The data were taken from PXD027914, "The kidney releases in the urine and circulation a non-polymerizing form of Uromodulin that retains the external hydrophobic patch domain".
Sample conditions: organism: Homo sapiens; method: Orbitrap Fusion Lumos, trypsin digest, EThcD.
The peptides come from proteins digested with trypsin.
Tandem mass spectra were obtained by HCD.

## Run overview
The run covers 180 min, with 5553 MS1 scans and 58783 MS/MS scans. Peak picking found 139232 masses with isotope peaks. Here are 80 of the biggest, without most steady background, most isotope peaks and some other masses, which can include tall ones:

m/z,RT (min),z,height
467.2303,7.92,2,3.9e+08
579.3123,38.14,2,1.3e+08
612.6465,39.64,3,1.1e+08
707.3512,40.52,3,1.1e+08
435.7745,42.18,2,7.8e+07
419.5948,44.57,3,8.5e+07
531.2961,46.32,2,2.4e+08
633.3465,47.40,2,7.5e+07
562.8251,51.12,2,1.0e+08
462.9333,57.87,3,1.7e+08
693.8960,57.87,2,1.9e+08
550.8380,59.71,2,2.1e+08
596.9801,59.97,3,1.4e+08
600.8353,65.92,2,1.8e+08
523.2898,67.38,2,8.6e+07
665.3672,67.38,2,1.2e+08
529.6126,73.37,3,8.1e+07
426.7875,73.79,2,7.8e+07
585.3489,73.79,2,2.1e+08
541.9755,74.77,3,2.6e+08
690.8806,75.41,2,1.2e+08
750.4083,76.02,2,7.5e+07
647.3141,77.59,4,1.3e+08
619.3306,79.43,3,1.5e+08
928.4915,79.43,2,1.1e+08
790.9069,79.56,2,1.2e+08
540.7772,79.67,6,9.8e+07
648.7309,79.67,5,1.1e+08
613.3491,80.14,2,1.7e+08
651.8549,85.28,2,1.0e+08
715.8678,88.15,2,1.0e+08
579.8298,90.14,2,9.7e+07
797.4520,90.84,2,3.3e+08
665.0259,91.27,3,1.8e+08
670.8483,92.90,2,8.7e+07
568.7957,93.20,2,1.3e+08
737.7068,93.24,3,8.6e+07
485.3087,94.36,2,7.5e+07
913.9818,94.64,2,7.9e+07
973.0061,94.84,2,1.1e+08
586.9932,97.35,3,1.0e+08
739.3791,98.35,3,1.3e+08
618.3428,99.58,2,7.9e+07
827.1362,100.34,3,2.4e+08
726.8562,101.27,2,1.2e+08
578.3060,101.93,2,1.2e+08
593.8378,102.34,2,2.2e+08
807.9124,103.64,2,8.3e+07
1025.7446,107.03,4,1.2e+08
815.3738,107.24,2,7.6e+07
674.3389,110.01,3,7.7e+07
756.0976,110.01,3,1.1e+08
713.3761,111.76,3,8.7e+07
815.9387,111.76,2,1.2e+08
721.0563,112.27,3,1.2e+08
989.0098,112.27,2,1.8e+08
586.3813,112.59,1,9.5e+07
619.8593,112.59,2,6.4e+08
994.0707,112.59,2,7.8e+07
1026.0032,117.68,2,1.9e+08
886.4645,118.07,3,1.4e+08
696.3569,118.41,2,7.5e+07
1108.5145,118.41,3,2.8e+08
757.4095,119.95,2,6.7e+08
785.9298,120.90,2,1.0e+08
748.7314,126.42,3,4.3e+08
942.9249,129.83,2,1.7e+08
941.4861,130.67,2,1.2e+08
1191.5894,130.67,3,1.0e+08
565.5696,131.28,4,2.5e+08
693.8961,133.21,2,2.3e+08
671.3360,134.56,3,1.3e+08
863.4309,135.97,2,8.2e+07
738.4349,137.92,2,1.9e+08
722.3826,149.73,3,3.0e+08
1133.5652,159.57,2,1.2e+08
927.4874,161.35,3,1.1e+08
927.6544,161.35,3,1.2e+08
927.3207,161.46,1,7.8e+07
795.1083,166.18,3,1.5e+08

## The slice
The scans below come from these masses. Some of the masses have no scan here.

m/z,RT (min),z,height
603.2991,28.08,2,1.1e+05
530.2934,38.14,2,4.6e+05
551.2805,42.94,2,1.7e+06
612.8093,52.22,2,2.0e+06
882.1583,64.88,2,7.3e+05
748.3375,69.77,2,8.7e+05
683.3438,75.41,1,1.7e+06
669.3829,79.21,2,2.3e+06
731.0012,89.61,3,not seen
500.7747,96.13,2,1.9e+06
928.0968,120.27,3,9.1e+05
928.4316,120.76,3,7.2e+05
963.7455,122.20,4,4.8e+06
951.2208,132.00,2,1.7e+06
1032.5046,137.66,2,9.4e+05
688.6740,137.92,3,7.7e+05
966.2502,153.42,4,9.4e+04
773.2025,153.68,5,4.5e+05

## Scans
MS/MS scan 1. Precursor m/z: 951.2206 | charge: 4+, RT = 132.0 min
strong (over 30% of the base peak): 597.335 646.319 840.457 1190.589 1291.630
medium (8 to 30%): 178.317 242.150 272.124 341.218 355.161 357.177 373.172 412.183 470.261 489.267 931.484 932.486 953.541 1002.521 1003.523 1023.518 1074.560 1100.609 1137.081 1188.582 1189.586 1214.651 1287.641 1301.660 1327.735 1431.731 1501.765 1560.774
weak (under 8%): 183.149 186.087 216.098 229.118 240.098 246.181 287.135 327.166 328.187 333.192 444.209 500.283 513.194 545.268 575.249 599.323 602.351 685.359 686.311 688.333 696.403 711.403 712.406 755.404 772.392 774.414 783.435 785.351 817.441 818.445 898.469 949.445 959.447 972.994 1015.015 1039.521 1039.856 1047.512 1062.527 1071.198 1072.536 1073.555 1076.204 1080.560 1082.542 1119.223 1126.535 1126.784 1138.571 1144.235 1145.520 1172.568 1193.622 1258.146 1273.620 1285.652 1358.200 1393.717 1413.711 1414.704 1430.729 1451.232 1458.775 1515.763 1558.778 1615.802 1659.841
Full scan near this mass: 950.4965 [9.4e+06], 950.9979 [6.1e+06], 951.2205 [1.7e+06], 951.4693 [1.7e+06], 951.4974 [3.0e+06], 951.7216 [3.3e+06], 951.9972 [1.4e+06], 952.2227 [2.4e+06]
Peptide matches: unassigned

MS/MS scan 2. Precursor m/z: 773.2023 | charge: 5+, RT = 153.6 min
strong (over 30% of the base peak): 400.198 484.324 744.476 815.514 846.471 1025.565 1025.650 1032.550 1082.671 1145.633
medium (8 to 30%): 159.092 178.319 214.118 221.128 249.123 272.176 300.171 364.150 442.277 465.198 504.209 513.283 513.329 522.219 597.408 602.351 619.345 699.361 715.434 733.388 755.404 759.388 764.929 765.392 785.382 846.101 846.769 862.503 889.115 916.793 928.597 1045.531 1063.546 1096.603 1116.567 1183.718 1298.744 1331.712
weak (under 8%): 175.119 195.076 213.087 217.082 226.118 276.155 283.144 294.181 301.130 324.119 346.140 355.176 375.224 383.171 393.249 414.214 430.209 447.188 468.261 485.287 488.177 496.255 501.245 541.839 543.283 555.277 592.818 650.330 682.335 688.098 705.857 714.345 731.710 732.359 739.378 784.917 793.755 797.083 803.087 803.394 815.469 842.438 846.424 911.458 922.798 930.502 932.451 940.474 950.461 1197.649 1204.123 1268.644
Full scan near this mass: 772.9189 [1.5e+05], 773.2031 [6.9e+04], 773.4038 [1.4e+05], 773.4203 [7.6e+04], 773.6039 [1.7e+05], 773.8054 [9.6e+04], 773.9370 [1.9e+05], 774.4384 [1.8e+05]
Peptide matches:
#1 RVAELADSKDVDGIVITHGTDTLEETAYFLNLVEK, probability 0.99
Peak identities:
276.155  y2
375.224  y3
513.283  y8²⁺
543.283  b10²⁺
592.818  b11²⁺
602.351  y5
650.330  b12²⁺
715.434  y6
731.710  b21³⁺
755.404  b7
765.392  b22³⁺
784.917  b15²⁺
803.087  b23³⁺
842.438  b8
846.101  b24³⁺
862.503  y7
889.115  b25³⁺
922.798  b26³⁺
1025.565  y8
1096.603  y9
1197.649  y10
1204.123  b23²⁺
1268.644  b24²⁺
Likely co-fragmented peptide: FTDTGPLAFLPLVR (2+, m/z 773.94): y1 175.119, b2 249.123, b3 364.150, b4 465.198, y4 484.324, b5 522.219, y5 597.408, b7 732.359, y6 744.476, b8 803.394, y7 815.514, y8 928.597, b9 950.461, y9 1025.650, b10 1063.546, y10 1082.671, y11 1183.718, y12 1298.744

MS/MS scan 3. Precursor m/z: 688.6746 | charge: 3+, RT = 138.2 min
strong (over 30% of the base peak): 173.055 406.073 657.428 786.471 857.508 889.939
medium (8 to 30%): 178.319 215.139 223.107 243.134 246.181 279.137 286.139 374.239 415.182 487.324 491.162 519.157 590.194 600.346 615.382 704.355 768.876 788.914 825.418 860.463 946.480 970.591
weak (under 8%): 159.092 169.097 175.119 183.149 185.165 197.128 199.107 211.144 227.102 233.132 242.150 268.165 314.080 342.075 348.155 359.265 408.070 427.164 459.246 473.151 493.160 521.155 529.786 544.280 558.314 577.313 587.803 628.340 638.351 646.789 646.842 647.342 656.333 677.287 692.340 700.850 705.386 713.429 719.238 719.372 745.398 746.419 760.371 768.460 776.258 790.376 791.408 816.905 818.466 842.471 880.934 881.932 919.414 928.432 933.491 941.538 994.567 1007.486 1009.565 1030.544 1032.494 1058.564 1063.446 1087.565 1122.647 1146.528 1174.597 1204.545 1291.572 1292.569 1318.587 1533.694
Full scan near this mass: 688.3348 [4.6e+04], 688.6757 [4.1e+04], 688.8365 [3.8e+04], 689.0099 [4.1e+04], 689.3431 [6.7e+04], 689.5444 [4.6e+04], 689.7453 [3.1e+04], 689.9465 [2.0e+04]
Peptide matches:
#1 [Carbamyl]-EIELEDRFENMGAQLVK, probability 0.90
Peak identities:
173.055  b1
246.181  y2
286.139  b2
359.265  y3
415.182  b3
487.324  y4
615.382  y6
646.842  y11²⁺
704.355  y12²⁺
746.419  y7
768.876  y13²⁺
816.905  y14-NH3²⁺
825.418  y14²⁺
860.463  y8
880.934  y15-H2O²⁺
889.939  y15²⁺
928.432  b7
946.480  y16²⁺
1204.545  b9
1318.587  b10

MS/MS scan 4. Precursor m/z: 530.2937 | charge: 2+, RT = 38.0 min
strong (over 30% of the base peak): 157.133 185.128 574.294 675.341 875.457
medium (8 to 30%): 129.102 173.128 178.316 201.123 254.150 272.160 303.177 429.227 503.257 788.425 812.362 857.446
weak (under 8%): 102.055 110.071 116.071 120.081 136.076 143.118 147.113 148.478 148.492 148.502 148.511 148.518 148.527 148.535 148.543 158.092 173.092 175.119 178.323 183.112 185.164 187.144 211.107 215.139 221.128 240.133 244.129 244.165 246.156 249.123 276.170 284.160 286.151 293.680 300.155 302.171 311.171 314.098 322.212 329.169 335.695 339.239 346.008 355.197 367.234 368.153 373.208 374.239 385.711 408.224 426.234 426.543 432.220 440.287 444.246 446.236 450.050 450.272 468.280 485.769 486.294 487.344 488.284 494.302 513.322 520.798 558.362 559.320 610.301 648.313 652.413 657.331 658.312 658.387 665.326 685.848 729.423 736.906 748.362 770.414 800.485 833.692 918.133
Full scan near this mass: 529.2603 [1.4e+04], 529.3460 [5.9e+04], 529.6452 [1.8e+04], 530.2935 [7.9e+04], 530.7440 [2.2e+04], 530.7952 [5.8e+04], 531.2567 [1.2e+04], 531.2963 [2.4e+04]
Peptide matches:
#1 ALSLTAAEQR, probability 0.99
Peak identities:
102.055  imm(E)
157.133  a2
158.092  y1-NH3
173.092  internal TA
173.128  internal LS-CO
175.119  y1
183.112  internal LS-H2O
185.128  b2
187.144  internal LT-CO
201.123  internal LS
215.139  internal LT
244.129  internal TAA
244.165  a3
254.150  b3-H2O
272.160  b3
284.160  internal SLT-H2O
286.151  y2-NH3
302.171  internal SLT
303.177  y2
329.169  y6-H2O²⁺
367.234  b4-H2O
373.208  internal SLTA
385.711  y7-H2O²⁺
429.227  y8-H2O²⁺
432.220  y3
468.280  b5-H2O
485.769  y9-H2O²⁺
486.294  b5
503.257  y4
574.294  y5
657.331  y6-H2O
658.312  y6-NH3
675.341  y6
770.414  y7-H2O
788.425  y7
857.446  y8-H2O
875.457  y8

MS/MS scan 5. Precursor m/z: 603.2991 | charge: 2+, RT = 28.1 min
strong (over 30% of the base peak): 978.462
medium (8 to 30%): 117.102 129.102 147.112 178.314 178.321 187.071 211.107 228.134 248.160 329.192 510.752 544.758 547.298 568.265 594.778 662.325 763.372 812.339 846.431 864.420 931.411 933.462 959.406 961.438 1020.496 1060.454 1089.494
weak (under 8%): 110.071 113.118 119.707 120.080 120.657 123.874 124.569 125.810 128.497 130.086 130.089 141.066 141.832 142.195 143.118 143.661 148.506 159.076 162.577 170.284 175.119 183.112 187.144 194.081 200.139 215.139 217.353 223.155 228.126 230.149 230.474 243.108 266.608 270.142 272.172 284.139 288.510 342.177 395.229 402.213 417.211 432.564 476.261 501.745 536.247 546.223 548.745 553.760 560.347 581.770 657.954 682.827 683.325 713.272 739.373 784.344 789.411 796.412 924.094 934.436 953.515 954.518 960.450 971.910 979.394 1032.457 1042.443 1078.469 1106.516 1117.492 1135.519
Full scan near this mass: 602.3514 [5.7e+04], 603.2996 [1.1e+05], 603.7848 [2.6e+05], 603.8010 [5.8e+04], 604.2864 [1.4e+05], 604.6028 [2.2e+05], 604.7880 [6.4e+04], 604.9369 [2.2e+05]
Peptide matches: unidentified

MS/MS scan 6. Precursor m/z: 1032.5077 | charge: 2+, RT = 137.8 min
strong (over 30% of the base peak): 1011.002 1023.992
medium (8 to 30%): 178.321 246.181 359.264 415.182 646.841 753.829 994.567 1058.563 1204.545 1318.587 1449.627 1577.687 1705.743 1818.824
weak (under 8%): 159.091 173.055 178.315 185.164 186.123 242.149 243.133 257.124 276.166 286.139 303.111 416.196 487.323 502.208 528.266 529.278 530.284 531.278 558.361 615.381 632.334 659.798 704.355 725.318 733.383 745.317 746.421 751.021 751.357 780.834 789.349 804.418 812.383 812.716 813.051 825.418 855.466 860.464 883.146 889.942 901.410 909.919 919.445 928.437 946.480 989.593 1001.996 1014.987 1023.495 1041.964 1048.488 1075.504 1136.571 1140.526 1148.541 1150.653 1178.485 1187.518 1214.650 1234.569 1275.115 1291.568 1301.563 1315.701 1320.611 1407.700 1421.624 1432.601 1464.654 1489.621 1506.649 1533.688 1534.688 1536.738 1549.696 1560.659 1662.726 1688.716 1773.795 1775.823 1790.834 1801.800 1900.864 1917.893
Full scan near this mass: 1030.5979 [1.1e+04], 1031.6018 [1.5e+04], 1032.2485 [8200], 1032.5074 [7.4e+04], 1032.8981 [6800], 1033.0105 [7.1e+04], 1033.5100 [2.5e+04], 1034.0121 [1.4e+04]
The same neutral mass as scan 3, in a different charge state and at about the same time. Recurring here: scan 3's y6, y7, y8, y11²⁺, y12²⁺, y14²⁺, y15²⁺ and y16²⁺.
Peptide matches:
#1 [Carbamyl]-EIELEDRFENMGAQLVK, probability 0.85
Peak identities:
173.055  b1
242.149  internal QL
243.133  internal IE
246.181  y2
257.124  internal GAQ
286.139  b2
303.111  internal NMG
359.264  y3
415.182  b3
487.323  y4
528.266  b4
558.361  y5
615.381  y6
646.841  y11²⁺
659.798  b10²⁺
704.355  y12²⁺
725.318  b11²⁺
745.317  b12-NH3²⁺
746.421  y7
753.829  b12²⁺
780.834  b13-NH3²⁺
789.349  b13²⁺
825.418  y14²⁺
860.464  y8
889.942  y15²⁺
901.410  b15-NH3²⁺
909.919  b15²⁺
928.437  b7
946.480  y16²⁺
1023.495  precursor-H2O²⁺
1023.992  precursor-NH3²⁺
1075.504  b8
1136.571  y10
1187.518  b9-NH3
1204.545  b9
1301.563  b10-NH3
1318.587  b10
1407.700  y12
1421.624  a11
1432.601  b11-NH3
1449.627  b11
1489.621  b12-NH3
1506.649  b12
1536.738  y13
1549.696  a13
1560.659  b13-NH3
1577.687  b13
1688.716  b14-NH3
1705.743  b14
1790.834  a15
1801.800  b15-NH3
1818.824  b15
1900.864  b16-NH3
1917.893  b16

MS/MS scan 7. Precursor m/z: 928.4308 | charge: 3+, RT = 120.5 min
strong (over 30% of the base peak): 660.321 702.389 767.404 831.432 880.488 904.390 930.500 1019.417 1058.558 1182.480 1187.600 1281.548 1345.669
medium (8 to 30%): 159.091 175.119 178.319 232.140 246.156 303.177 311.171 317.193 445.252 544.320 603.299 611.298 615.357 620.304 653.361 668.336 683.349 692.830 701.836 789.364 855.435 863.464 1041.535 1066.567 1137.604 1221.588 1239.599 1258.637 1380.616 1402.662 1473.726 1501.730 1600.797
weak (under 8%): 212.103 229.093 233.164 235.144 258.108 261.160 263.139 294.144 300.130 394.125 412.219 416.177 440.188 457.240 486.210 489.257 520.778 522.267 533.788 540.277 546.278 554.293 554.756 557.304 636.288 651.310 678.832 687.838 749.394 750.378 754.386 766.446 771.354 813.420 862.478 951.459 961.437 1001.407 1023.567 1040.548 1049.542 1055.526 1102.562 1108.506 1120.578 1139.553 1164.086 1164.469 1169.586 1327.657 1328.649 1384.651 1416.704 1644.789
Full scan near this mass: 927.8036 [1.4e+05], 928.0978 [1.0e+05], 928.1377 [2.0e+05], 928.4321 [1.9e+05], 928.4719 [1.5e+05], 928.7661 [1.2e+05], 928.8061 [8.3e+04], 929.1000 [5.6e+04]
Peptide matches:
#1 LFGELGHTPDATYVVYDDEGGGWAGR at M+1, probability 0.99
Peak identities:
159.091  imm(W)
175.119  y1
232.140  y2
233.164  a2
261.160  b2
303.177  y3
394.125  internal YDD
489.257  y4
546.278  y5
603.299  y6
611.298  b12-H2O²⁺
620.304  b12²⁺
660.321  y7
692.830  b13-H2O²⁺
701.836  b13²⁺
754.386  b7
771.354  y8-H2O
789.364  y8
855.435  b8
904.390  y9
1001.407  y10-H2O
1019.417  y10
1164.469  y11-H2O
1182.480  y11
1221.588  b12-H2O
1239.599  b12
1281.548  y12
1380.616  y13
1384.651  b13-H2O
1402.662  b13
1473.726  a14
1501.730  b14
1600.797  b15

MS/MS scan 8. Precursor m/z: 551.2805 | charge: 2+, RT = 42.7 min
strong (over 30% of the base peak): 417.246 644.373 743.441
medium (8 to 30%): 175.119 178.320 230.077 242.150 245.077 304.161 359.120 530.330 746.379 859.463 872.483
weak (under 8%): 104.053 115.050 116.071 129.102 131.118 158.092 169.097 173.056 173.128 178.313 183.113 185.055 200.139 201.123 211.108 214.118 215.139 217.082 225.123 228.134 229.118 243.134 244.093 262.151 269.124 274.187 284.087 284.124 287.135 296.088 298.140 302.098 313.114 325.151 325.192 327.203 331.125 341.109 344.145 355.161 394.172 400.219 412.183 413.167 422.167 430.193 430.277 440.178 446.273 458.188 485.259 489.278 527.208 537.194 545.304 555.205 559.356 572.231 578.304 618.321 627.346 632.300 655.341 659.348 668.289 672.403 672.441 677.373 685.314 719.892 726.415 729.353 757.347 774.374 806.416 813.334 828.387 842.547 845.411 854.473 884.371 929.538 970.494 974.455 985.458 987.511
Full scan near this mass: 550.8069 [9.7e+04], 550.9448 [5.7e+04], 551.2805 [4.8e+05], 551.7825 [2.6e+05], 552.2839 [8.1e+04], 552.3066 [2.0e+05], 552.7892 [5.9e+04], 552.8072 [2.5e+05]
Peptide matches:
#1 GGDEVNIIER, probability 0.99
Peak identities:
115.050  b2
158.092  y1-NH3
173.056  internal GD
175.119  y1
200.139  internal NI-CO
201.123  internal EV-CO
211.108  internal EV-H2O
214.118  internal VN
215.139  internal IE-CO
217.082  internal DE-CO
225.123  internal IE-H2O
228.134  internal NI
229.118  internal EV
230.077  b3
243.134  internal IE
245.077  internal DE
284.087  internal GDE-H2O
287.135  y2-NH3
302.098  internal GDE
304.161  y2
327.203  internal VNI
331.125  a4
341.109  b4-H2O
344.145  internal DEV
359.120  b4
400.219  y3-NH3
417.246  y3
430.193  a5
440.178  b5-H2O
458.188  b5
485.259  y8-H2O²⁺
530.330  y4
555.205  b6-NH3
572.231  b6
627.346  y5-NH3
644.373  y5
668.289  b7-NH3
685.314  b7
726.415  y6-NH3
743.441  y6
854.473  y7-H2O
872.483  y7
987.511  y8
Likely co-fragmented peptide: LQIQENLSR (2+, m/z 550.81): b2 242.150, y2 262.151, y4 489.278, y5 618.321, y6 746.379, y7 859.463

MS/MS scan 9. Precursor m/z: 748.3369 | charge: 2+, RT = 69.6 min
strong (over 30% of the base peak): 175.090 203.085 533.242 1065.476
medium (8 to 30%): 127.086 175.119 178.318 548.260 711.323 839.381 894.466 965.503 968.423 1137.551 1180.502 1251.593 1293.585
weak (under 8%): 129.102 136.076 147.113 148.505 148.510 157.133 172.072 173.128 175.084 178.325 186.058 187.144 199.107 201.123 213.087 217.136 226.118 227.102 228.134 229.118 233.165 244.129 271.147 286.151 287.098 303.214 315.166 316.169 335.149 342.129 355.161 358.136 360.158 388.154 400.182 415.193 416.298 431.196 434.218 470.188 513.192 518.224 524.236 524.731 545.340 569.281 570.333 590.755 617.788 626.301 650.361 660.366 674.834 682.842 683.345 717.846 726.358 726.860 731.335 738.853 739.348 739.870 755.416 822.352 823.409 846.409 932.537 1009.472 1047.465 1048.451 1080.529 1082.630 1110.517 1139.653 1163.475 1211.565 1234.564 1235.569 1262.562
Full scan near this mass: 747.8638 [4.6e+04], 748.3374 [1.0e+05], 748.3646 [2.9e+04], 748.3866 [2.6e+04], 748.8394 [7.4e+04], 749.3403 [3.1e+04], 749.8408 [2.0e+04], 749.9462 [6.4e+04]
Peptide matches:
#1 AMLDPEQYNVC[Carbamidomethyl]R, probability 0.99
Peak identities:
136.076  imm(Y)
175.090  a2
175.119  y1
199.107  internal PE-CO
201.123  internal LD-CO
203.085  b2
213.087  internal DP
227.102  internal PE
229.118  internal LD
316.169  b3
335.149  y2
342.129  internal DPE
355.161  internal PEQ
360.158  internal MLD
431.196  b4
434.218  y3
470.188  internal DPEQ
518.224  internal PEQY
524.236  y8-H2O²⁺
524.731  y8-NH3²⁺
533.242  y8²⁺
548.260  y4
590.755  y9²⁺
711.323  y5
731.335  internal PEQYNV
822.352  y6-NH3
839.381  y6
968.423  y7
1047.465  y8-H2O
1048.451  y8-NH3
1065.476  y8
1163.475  y9-NH3
1180.502  y9
1293.585  y10

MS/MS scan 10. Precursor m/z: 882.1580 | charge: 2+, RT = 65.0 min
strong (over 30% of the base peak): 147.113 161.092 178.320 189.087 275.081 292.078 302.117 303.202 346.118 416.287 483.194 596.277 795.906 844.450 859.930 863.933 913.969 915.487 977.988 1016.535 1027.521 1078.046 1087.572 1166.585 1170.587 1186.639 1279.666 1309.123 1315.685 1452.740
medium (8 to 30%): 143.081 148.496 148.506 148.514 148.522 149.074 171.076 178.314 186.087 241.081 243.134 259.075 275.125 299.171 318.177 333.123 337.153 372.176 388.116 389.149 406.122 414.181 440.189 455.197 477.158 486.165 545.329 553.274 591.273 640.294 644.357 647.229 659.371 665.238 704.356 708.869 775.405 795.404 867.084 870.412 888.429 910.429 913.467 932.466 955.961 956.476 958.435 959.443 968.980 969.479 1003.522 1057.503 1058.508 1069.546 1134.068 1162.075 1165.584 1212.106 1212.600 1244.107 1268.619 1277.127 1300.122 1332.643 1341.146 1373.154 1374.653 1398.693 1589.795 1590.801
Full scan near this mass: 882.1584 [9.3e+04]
Peptide matches: no confident match

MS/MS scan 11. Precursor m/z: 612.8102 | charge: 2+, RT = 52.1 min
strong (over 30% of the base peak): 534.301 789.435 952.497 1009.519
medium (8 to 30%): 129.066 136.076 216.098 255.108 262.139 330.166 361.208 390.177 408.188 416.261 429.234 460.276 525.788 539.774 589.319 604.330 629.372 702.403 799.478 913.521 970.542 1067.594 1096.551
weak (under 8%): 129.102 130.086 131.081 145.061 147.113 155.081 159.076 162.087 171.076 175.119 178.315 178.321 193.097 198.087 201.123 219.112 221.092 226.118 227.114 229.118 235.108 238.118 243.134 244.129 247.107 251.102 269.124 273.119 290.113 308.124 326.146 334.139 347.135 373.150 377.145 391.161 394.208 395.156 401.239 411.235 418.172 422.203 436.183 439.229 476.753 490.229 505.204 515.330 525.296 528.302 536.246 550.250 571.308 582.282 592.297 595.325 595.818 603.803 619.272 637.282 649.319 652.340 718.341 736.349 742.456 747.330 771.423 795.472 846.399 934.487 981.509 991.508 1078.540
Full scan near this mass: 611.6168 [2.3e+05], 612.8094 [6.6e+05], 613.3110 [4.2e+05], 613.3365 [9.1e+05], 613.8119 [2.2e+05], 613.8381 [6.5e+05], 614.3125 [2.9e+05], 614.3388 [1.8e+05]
Peptide matches:
#1 GASGYSLEVVDK, probability 0.99
Peak identities:
129.066  b2
129.102  y1-H2O
130.086  y1-NH3
136.076  imm(Y)
145.061  internal SG
147.113  y1
193.097  internal GY-CO
198.087  b3-H2O
201.123  internal SL
216.098  b3
221.092  internal GY
229.118  internal EV
243.134  internal LE
244.129  y2-H2O
251.102  internal YS
255.108  b4-H2O
262.139  y2
273.119  b4
290.113  internal SGY-H2O
308.124  internal SGY
330.166  internal SLE
361.208  y3
395.156  internal SGYS
408.188  a5
418.172  b5-H2O
429.234  internal SLEV
436.183  b5
460.276  y4
476.753  y8²⁺
505.204  b6-H2O
539.774  y10-H2O²⁺
571.308  y5-H2O
589.319  y5
603.803  precursor-H2O²⁺
702.403  y6
747.330  b8-H2O
771.423  y7-H2O
789.435  y7
846.399  b9-H2O
934.487  y8-H2O
952.497  y8
991.508  y9-H2O
1009.519  y9
1078.540  y10-H2O
1096.551  y10
Likely co-fragmented peptide: GTPGNGINVGALR (2+, m/z 613.34): b2 159.076, y1 175.119, y4 416.261, y5 515.330, y6 629.372, y7 742.456, y8 799.478, y9 913.521, y10 970.542, y11 1067.594

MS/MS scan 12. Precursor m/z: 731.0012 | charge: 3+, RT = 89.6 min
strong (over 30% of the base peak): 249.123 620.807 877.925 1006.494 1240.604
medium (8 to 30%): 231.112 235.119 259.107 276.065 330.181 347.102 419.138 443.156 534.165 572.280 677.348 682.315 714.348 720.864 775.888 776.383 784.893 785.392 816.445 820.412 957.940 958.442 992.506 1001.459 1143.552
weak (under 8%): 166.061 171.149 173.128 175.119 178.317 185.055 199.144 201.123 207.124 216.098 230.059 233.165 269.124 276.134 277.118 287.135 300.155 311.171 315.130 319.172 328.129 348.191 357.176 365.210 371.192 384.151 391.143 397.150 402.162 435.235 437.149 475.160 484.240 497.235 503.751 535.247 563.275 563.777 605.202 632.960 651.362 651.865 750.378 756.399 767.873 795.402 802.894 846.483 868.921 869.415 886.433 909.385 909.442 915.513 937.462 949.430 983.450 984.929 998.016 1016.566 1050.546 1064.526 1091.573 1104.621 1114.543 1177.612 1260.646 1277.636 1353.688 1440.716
Peptide matches:
#1 EFC[Carbamidomethyl]DAQSLPHPNIFSESGR, probability 0.99
Peak identities:
175.119  y1
207.124  internal PH-CO
216.098  y4-NH3²⁺
235.119  internal PH
249.123  a2
259.107  b2-H2O
269.124  internal AQS-H2O
276.065  internal C[Carbamidomethyl]D
277.118  b2
287.135  internal AQS
315.130  internal DAQ
319.172  y3
347.102  internal C[Carbamidomethyl]DA
402.162  internal DAQS
419.138  b3-H2O
435.235  internal SLPH
437.149  b3
475.160  internal C[Carbamidomethyl]DAQ
503.751  y9²⁺
534.165  b4-H2O
535.247  y5
563.275  y10-H2O²⁺
563.777  y10-H2O²⁺ iso1
572.280  y10²⁺
605.202  b5-H2O
620.807  y11²⁺
677.348  y12²⁺
682.315  y6
720.864  y13²⁺
775.888  y14-H2O²⁺
776.383  y14-NH3²⁺
784.893  y14²⁺
785.392  y14²⁺ iso1
795.402  y7
820.412  y15²⁺
868.921  y16-H2O²⁺
869.415  y16-NH3²⁺
877.925  y16²⁺
909.442  y8
949.430  y17-NH3²⁺
957.940  y17²⁺
958.442  y17²⁺ iso1
1006.494  y9
1143.552  y10
1240.604  y11
1353.688  y12
1440.716  y13
Likely co-fragmented peptide: LSFIDTAGYTM[Oxidation]VK (2+, m/z 731.37): b2 201.123, b3 348.191, y6 714.348, y8 886.433, y9 1001.459, y10 1114.543

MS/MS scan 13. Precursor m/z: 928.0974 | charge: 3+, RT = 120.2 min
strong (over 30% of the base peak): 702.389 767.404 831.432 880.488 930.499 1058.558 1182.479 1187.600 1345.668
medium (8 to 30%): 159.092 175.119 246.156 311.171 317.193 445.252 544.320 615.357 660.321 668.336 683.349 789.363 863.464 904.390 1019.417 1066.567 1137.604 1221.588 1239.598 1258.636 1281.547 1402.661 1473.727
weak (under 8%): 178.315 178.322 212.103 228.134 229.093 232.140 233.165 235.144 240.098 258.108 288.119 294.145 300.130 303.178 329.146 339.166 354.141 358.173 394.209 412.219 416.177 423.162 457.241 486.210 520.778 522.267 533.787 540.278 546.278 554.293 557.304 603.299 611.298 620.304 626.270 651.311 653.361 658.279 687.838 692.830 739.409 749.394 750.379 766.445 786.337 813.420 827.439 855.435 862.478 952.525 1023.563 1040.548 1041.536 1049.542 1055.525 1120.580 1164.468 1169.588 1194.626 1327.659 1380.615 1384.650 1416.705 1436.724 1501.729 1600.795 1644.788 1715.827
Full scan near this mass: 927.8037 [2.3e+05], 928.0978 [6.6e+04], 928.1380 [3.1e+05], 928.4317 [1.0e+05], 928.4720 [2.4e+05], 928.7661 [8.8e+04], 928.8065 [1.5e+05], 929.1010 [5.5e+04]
Peptide matches:
#1 LFGELGHTPDATYVVYDDEGGGWAGR, probability 0.99
Peak identities:
159.092  imm(W)
175.119  y1
232.140  y2
233.165  a2
288.119  internal DAT
303.178  y3
546.278  y5
603.299  y6
611.298  b12-H2O²⁺
620.304  b12²⁺
660.321  y7
692.830  b13-H2O²⁺
789.363  y8
827.439  a8
855.435  b8
904.390  y9
1019.417  y10
1164.468  y11-H2O
1182.479  y11
1221.588  b12-H2O
1239.598  b12
1281.547  y12
1380.615  y13
1384.650  b13-H2O
1402.661  b13
1501.729  b14
1600.795  b15
Likely co-fragmented peptide: NPVTQQVLWAGNGASAEQVESAVQAAR (3+, m/z 927.80): b2 212.103, y2 246.156, b3 311.171, y3 317.193, b4 412.219, y4 445.252, b5 540.278, y5 544.320, y6 615.357, b6 668.336, y7 702.389, b7 767.404, y8 831.432, b8 880.488, y9 930.499, y10 1058.558, b9 1066.567, b10 1137.604, y11 1187.600, b11 1194.626, y12 1258.636, y13 1345.668, y14 1416.705, b14 1436.724, y15 1473.727, y17 1644.788, y18 1715.827

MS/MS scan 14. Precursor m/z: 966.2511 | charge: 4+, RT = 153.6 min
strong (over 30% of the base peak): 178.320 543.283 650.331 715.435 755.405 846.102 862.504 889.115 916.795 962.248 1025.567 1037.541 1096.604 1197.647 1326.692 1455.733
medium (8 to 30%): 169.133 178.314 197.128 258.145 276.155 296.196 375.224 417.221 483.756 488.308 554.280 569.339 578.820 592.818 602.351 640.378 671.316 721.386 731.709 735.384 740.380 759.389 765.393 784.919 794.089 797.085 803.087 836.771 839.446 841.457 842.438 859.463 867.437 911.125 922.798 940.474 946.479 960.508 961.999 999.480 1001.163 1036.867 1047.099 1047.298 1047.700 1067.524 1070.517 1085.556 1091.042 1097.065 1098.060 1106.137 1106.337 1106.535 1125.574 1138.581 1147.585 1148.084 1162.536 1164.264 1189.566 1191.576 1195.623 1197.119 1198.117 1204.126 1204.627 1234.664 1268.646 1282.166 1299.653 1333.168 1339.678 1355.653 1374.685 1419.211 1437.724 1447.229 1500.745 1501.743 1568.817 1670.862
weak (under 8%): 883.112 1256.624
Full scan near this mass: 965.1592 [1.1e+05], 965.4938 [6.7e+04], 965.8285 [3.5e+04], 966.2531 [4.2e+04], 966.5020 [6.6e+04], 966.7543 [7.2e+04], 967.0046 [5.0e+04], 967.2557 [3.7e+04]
Same neutral mass as scan 2, at another charge and at about the same time. Recurring here: scan 2's y2, y3, y5, y6, y7, y8, y9 and y10.
Peptide matches:
#1 RVAELADSKDVDGIVITHGTDTLEETAYFLNLVEK, probability 0.99
Peak identities:
258.145  y2-H2O
276.155  y2
375.224  y3
488.308  y4
543.283  b10²⁺
569.339  b5
592.818  b11²⁺
602.351  y5
640.378  b6
650.331  b12²⁺
715.435  y6
731.709  b21³⁺
735.384  b14²⁺
755.405  b7
765.393  b22³⁺
784.919  b15²⁺
803.087  b23³⁺
841.457  b16²⁺
842.438  b8
846.102  b24³⁺
862.504  y7
889.115  b25³⁺
922.798  b26³⁺
946.479  b27³⁺
960.508  b18²⁺
961.999  precursor-NH3⁴⁺
962.248  precursor-NH3⁴⁺ iso1
1025.567  y8
1085.556  b10
1091.042  y19²⁺
1096.604  y9
1097.065  b21²⁺
1138.581  b22-H2O²⁺
1147.585  b22²⁺
1148.084  b22²⁺ iso1
1195.623  b23-NH3²⁺
1197.119  y21²⁺
1197.647  y10
1204.126  b23²⁺
1204.627  b23²⁺ iso1
1268.646  b24²⁺
1282.166  y23²⁺
1299.653  b12
1326.692  y11
1333.168  b25²⁺
1339.678  y24²⁺
1374.685  b26-H2O²⁺
1419.211  b27²⁺
1437.724  y12-H2O
1455.733  y12
1500.745  b28²⁺
1568.817  b15

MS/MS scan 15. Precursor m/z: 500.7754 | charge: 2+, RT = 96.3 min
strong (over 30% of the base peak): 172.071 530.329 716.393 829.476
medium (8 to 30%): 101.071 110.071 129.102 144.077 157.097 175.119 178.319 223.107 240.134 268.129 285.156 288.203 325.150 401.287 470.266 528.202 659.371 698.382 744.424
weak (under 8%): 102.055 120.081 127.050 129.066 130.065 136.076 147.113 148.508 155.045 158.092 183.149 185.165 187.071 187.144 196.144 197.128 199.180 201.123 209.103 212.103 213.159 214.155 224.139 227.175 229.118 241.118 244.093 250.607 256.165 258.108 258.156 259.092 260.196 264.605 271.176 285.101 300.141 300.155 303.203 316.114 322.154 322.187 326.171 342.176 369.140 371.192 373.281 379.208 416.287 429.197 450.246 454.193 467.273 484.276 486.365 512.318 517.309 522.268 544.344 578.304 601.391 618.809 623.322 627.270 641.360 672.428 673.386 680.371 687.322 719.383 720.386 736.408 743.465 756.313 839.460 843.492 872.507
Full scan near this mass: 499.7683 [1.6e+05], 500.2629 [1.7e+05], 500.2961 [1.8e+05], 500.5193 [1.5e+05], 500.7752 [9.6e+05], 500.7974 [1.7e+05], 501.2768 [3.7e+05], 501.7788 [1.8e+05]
Peptide matches:
#1 [Carbamyl]-QLGEELLR, probability 0.85
Peak identities:
101.071  imm(Q)
102.055  imm(E)
144.077  a1
158.092  y1-NH3
172.071  b1
175.119  y1
187.071  internal GE
199.180  internal LL-CO
227.175  internal LL
259.092  internal EE
268.129  b2-NH3
271.176  y2-NH3
285.156  b2
288.203  y2
300.155  internal LGE
316.114  internal GEE
325.150  b3-NH3
342.176  b3
401.287  y3
429.197  internal LGEE
454.193  b4-NH3
512.318  y4-H2O
530.329  y4
641.360  y5-H2O
659.371  y5
698.382  y6-H2O
716.393  y6
829.476  y7

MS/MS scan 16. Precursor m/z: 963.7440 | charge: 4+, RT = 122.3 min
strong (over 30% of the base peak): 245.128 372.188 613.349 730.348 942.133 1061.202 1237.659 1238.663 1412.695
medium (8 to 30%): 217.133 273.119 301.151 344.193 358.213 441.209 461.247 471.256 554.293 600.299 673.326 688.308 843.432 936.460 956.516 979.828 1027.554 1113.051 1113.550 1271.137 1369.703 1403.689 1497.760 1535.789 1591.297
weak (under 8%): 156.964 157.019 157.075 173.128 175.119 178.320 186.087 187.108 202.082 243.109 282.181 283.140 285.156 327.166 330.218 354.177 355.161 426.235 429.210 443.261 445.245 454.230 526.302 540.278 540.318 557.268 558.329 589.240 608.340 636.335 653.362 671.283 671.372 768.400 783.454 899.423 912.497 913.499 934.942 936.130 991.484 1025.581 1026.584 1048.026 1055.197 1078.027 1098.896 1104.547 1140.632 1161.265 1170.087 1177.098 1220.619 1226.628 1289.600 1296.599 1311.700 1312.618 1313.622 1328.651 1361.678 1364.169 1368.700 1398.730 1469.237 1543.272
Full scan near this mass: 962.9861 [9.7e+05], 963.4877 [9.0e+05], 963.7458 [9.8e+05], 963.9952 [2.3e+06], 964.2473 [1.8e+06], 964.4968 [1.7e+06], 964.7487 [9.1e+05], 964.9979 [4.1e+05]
Peptide matches:
#1 VSNAVSIPFIPADTSKPNYTVDHSGNLALIGPDGTQR, probability 0.99
Peak identities:
175.119  y1
186.087  internal NA
187.108  b2
202.082  internal SN
217.133  internal PF-CO
245.128  internal PF
273.119  internal SNA
282.181  internal IPA
283.140  b3-H2O
285.156  internal NAV
301.151  b3
344.193  a4
354.177  b4-H2O
355.161  b4-NH3
358.213  internal IPF
372.188  b4
443.261  a5
445.245  internal SIPF
454.230  b5-NH3
461.247  y4
471.256  b5
526.302  internal PFIPA
540.278  b6-H2O
600.299  internal PADTSK
653.362  b7-H2O
671.372  b7
673.326  y6
730.348  y7
768.400  y15²⁺
843.432  y8
942.133  y27³⁺
956.516  y9
979.828  y28³⁺
1027.554  y10
1061.202  y30³⁺
1098.896  y31³⁺
1104.547  y21-NH3²⁺
1113.051  y21²⁺
1113.550  y21²⁺ iso1
1140.632  y11
1177.098  y22²⁺
1220.619  y23²⁺
1226.628  b36³⁺
1237.659  y12-NH3
1271.137  b24²⁺
1311.700  b13
1328.651  y25²⁺
1364.169  y26²⁺
1398.730  y14
1403.689  y27-H2O²⁺
1412.695  y27²⁺
1469.237  y28²⁺
1535.789  y15
1591.297  y30²⁺

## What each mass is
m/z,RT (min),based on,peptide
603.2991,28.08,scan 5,unlabelled
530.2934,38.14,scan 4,ALSLTAAEQR
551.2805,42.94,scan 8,GGDEVNIIER
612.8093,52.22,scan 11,GASGYSLEVVDK
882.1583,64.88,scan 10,unlabelled
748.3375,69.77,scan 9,AMLDPEQYNVC[Carbamidomethyl]R
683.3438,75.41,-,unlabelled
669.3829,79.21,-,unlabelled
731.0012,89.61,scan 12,EFC[Carbamidomethyl]DAQSLPHPNIFSESGR
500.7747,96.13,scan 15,[Carbamyl]-QLGEELLR
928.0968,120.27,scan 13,LFGELGHTPDATYVVYDDEGGGWAGR
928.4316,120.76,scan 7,LFGELGHTPDATYVVYDDEGGGWAGR at M+1
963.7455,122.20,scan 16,VSNAVSIPFIPADTSKPNYTVDHSGNLALIGPDGTQR
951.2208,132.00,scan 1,unlabelled
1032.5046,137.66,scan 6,[Carbamyl]-EIELEDRFENMGAQLVK
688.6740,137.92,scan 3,[Carbamyl]-EIELEDRFENMGAQLVK
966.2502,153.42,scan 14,RVAELADSKDVDGIVITHGTDTLEETAYFLNLVEK
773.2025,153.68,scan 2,RVAELADSKDVDGIVITHGTDTLEETAYFLNLVEK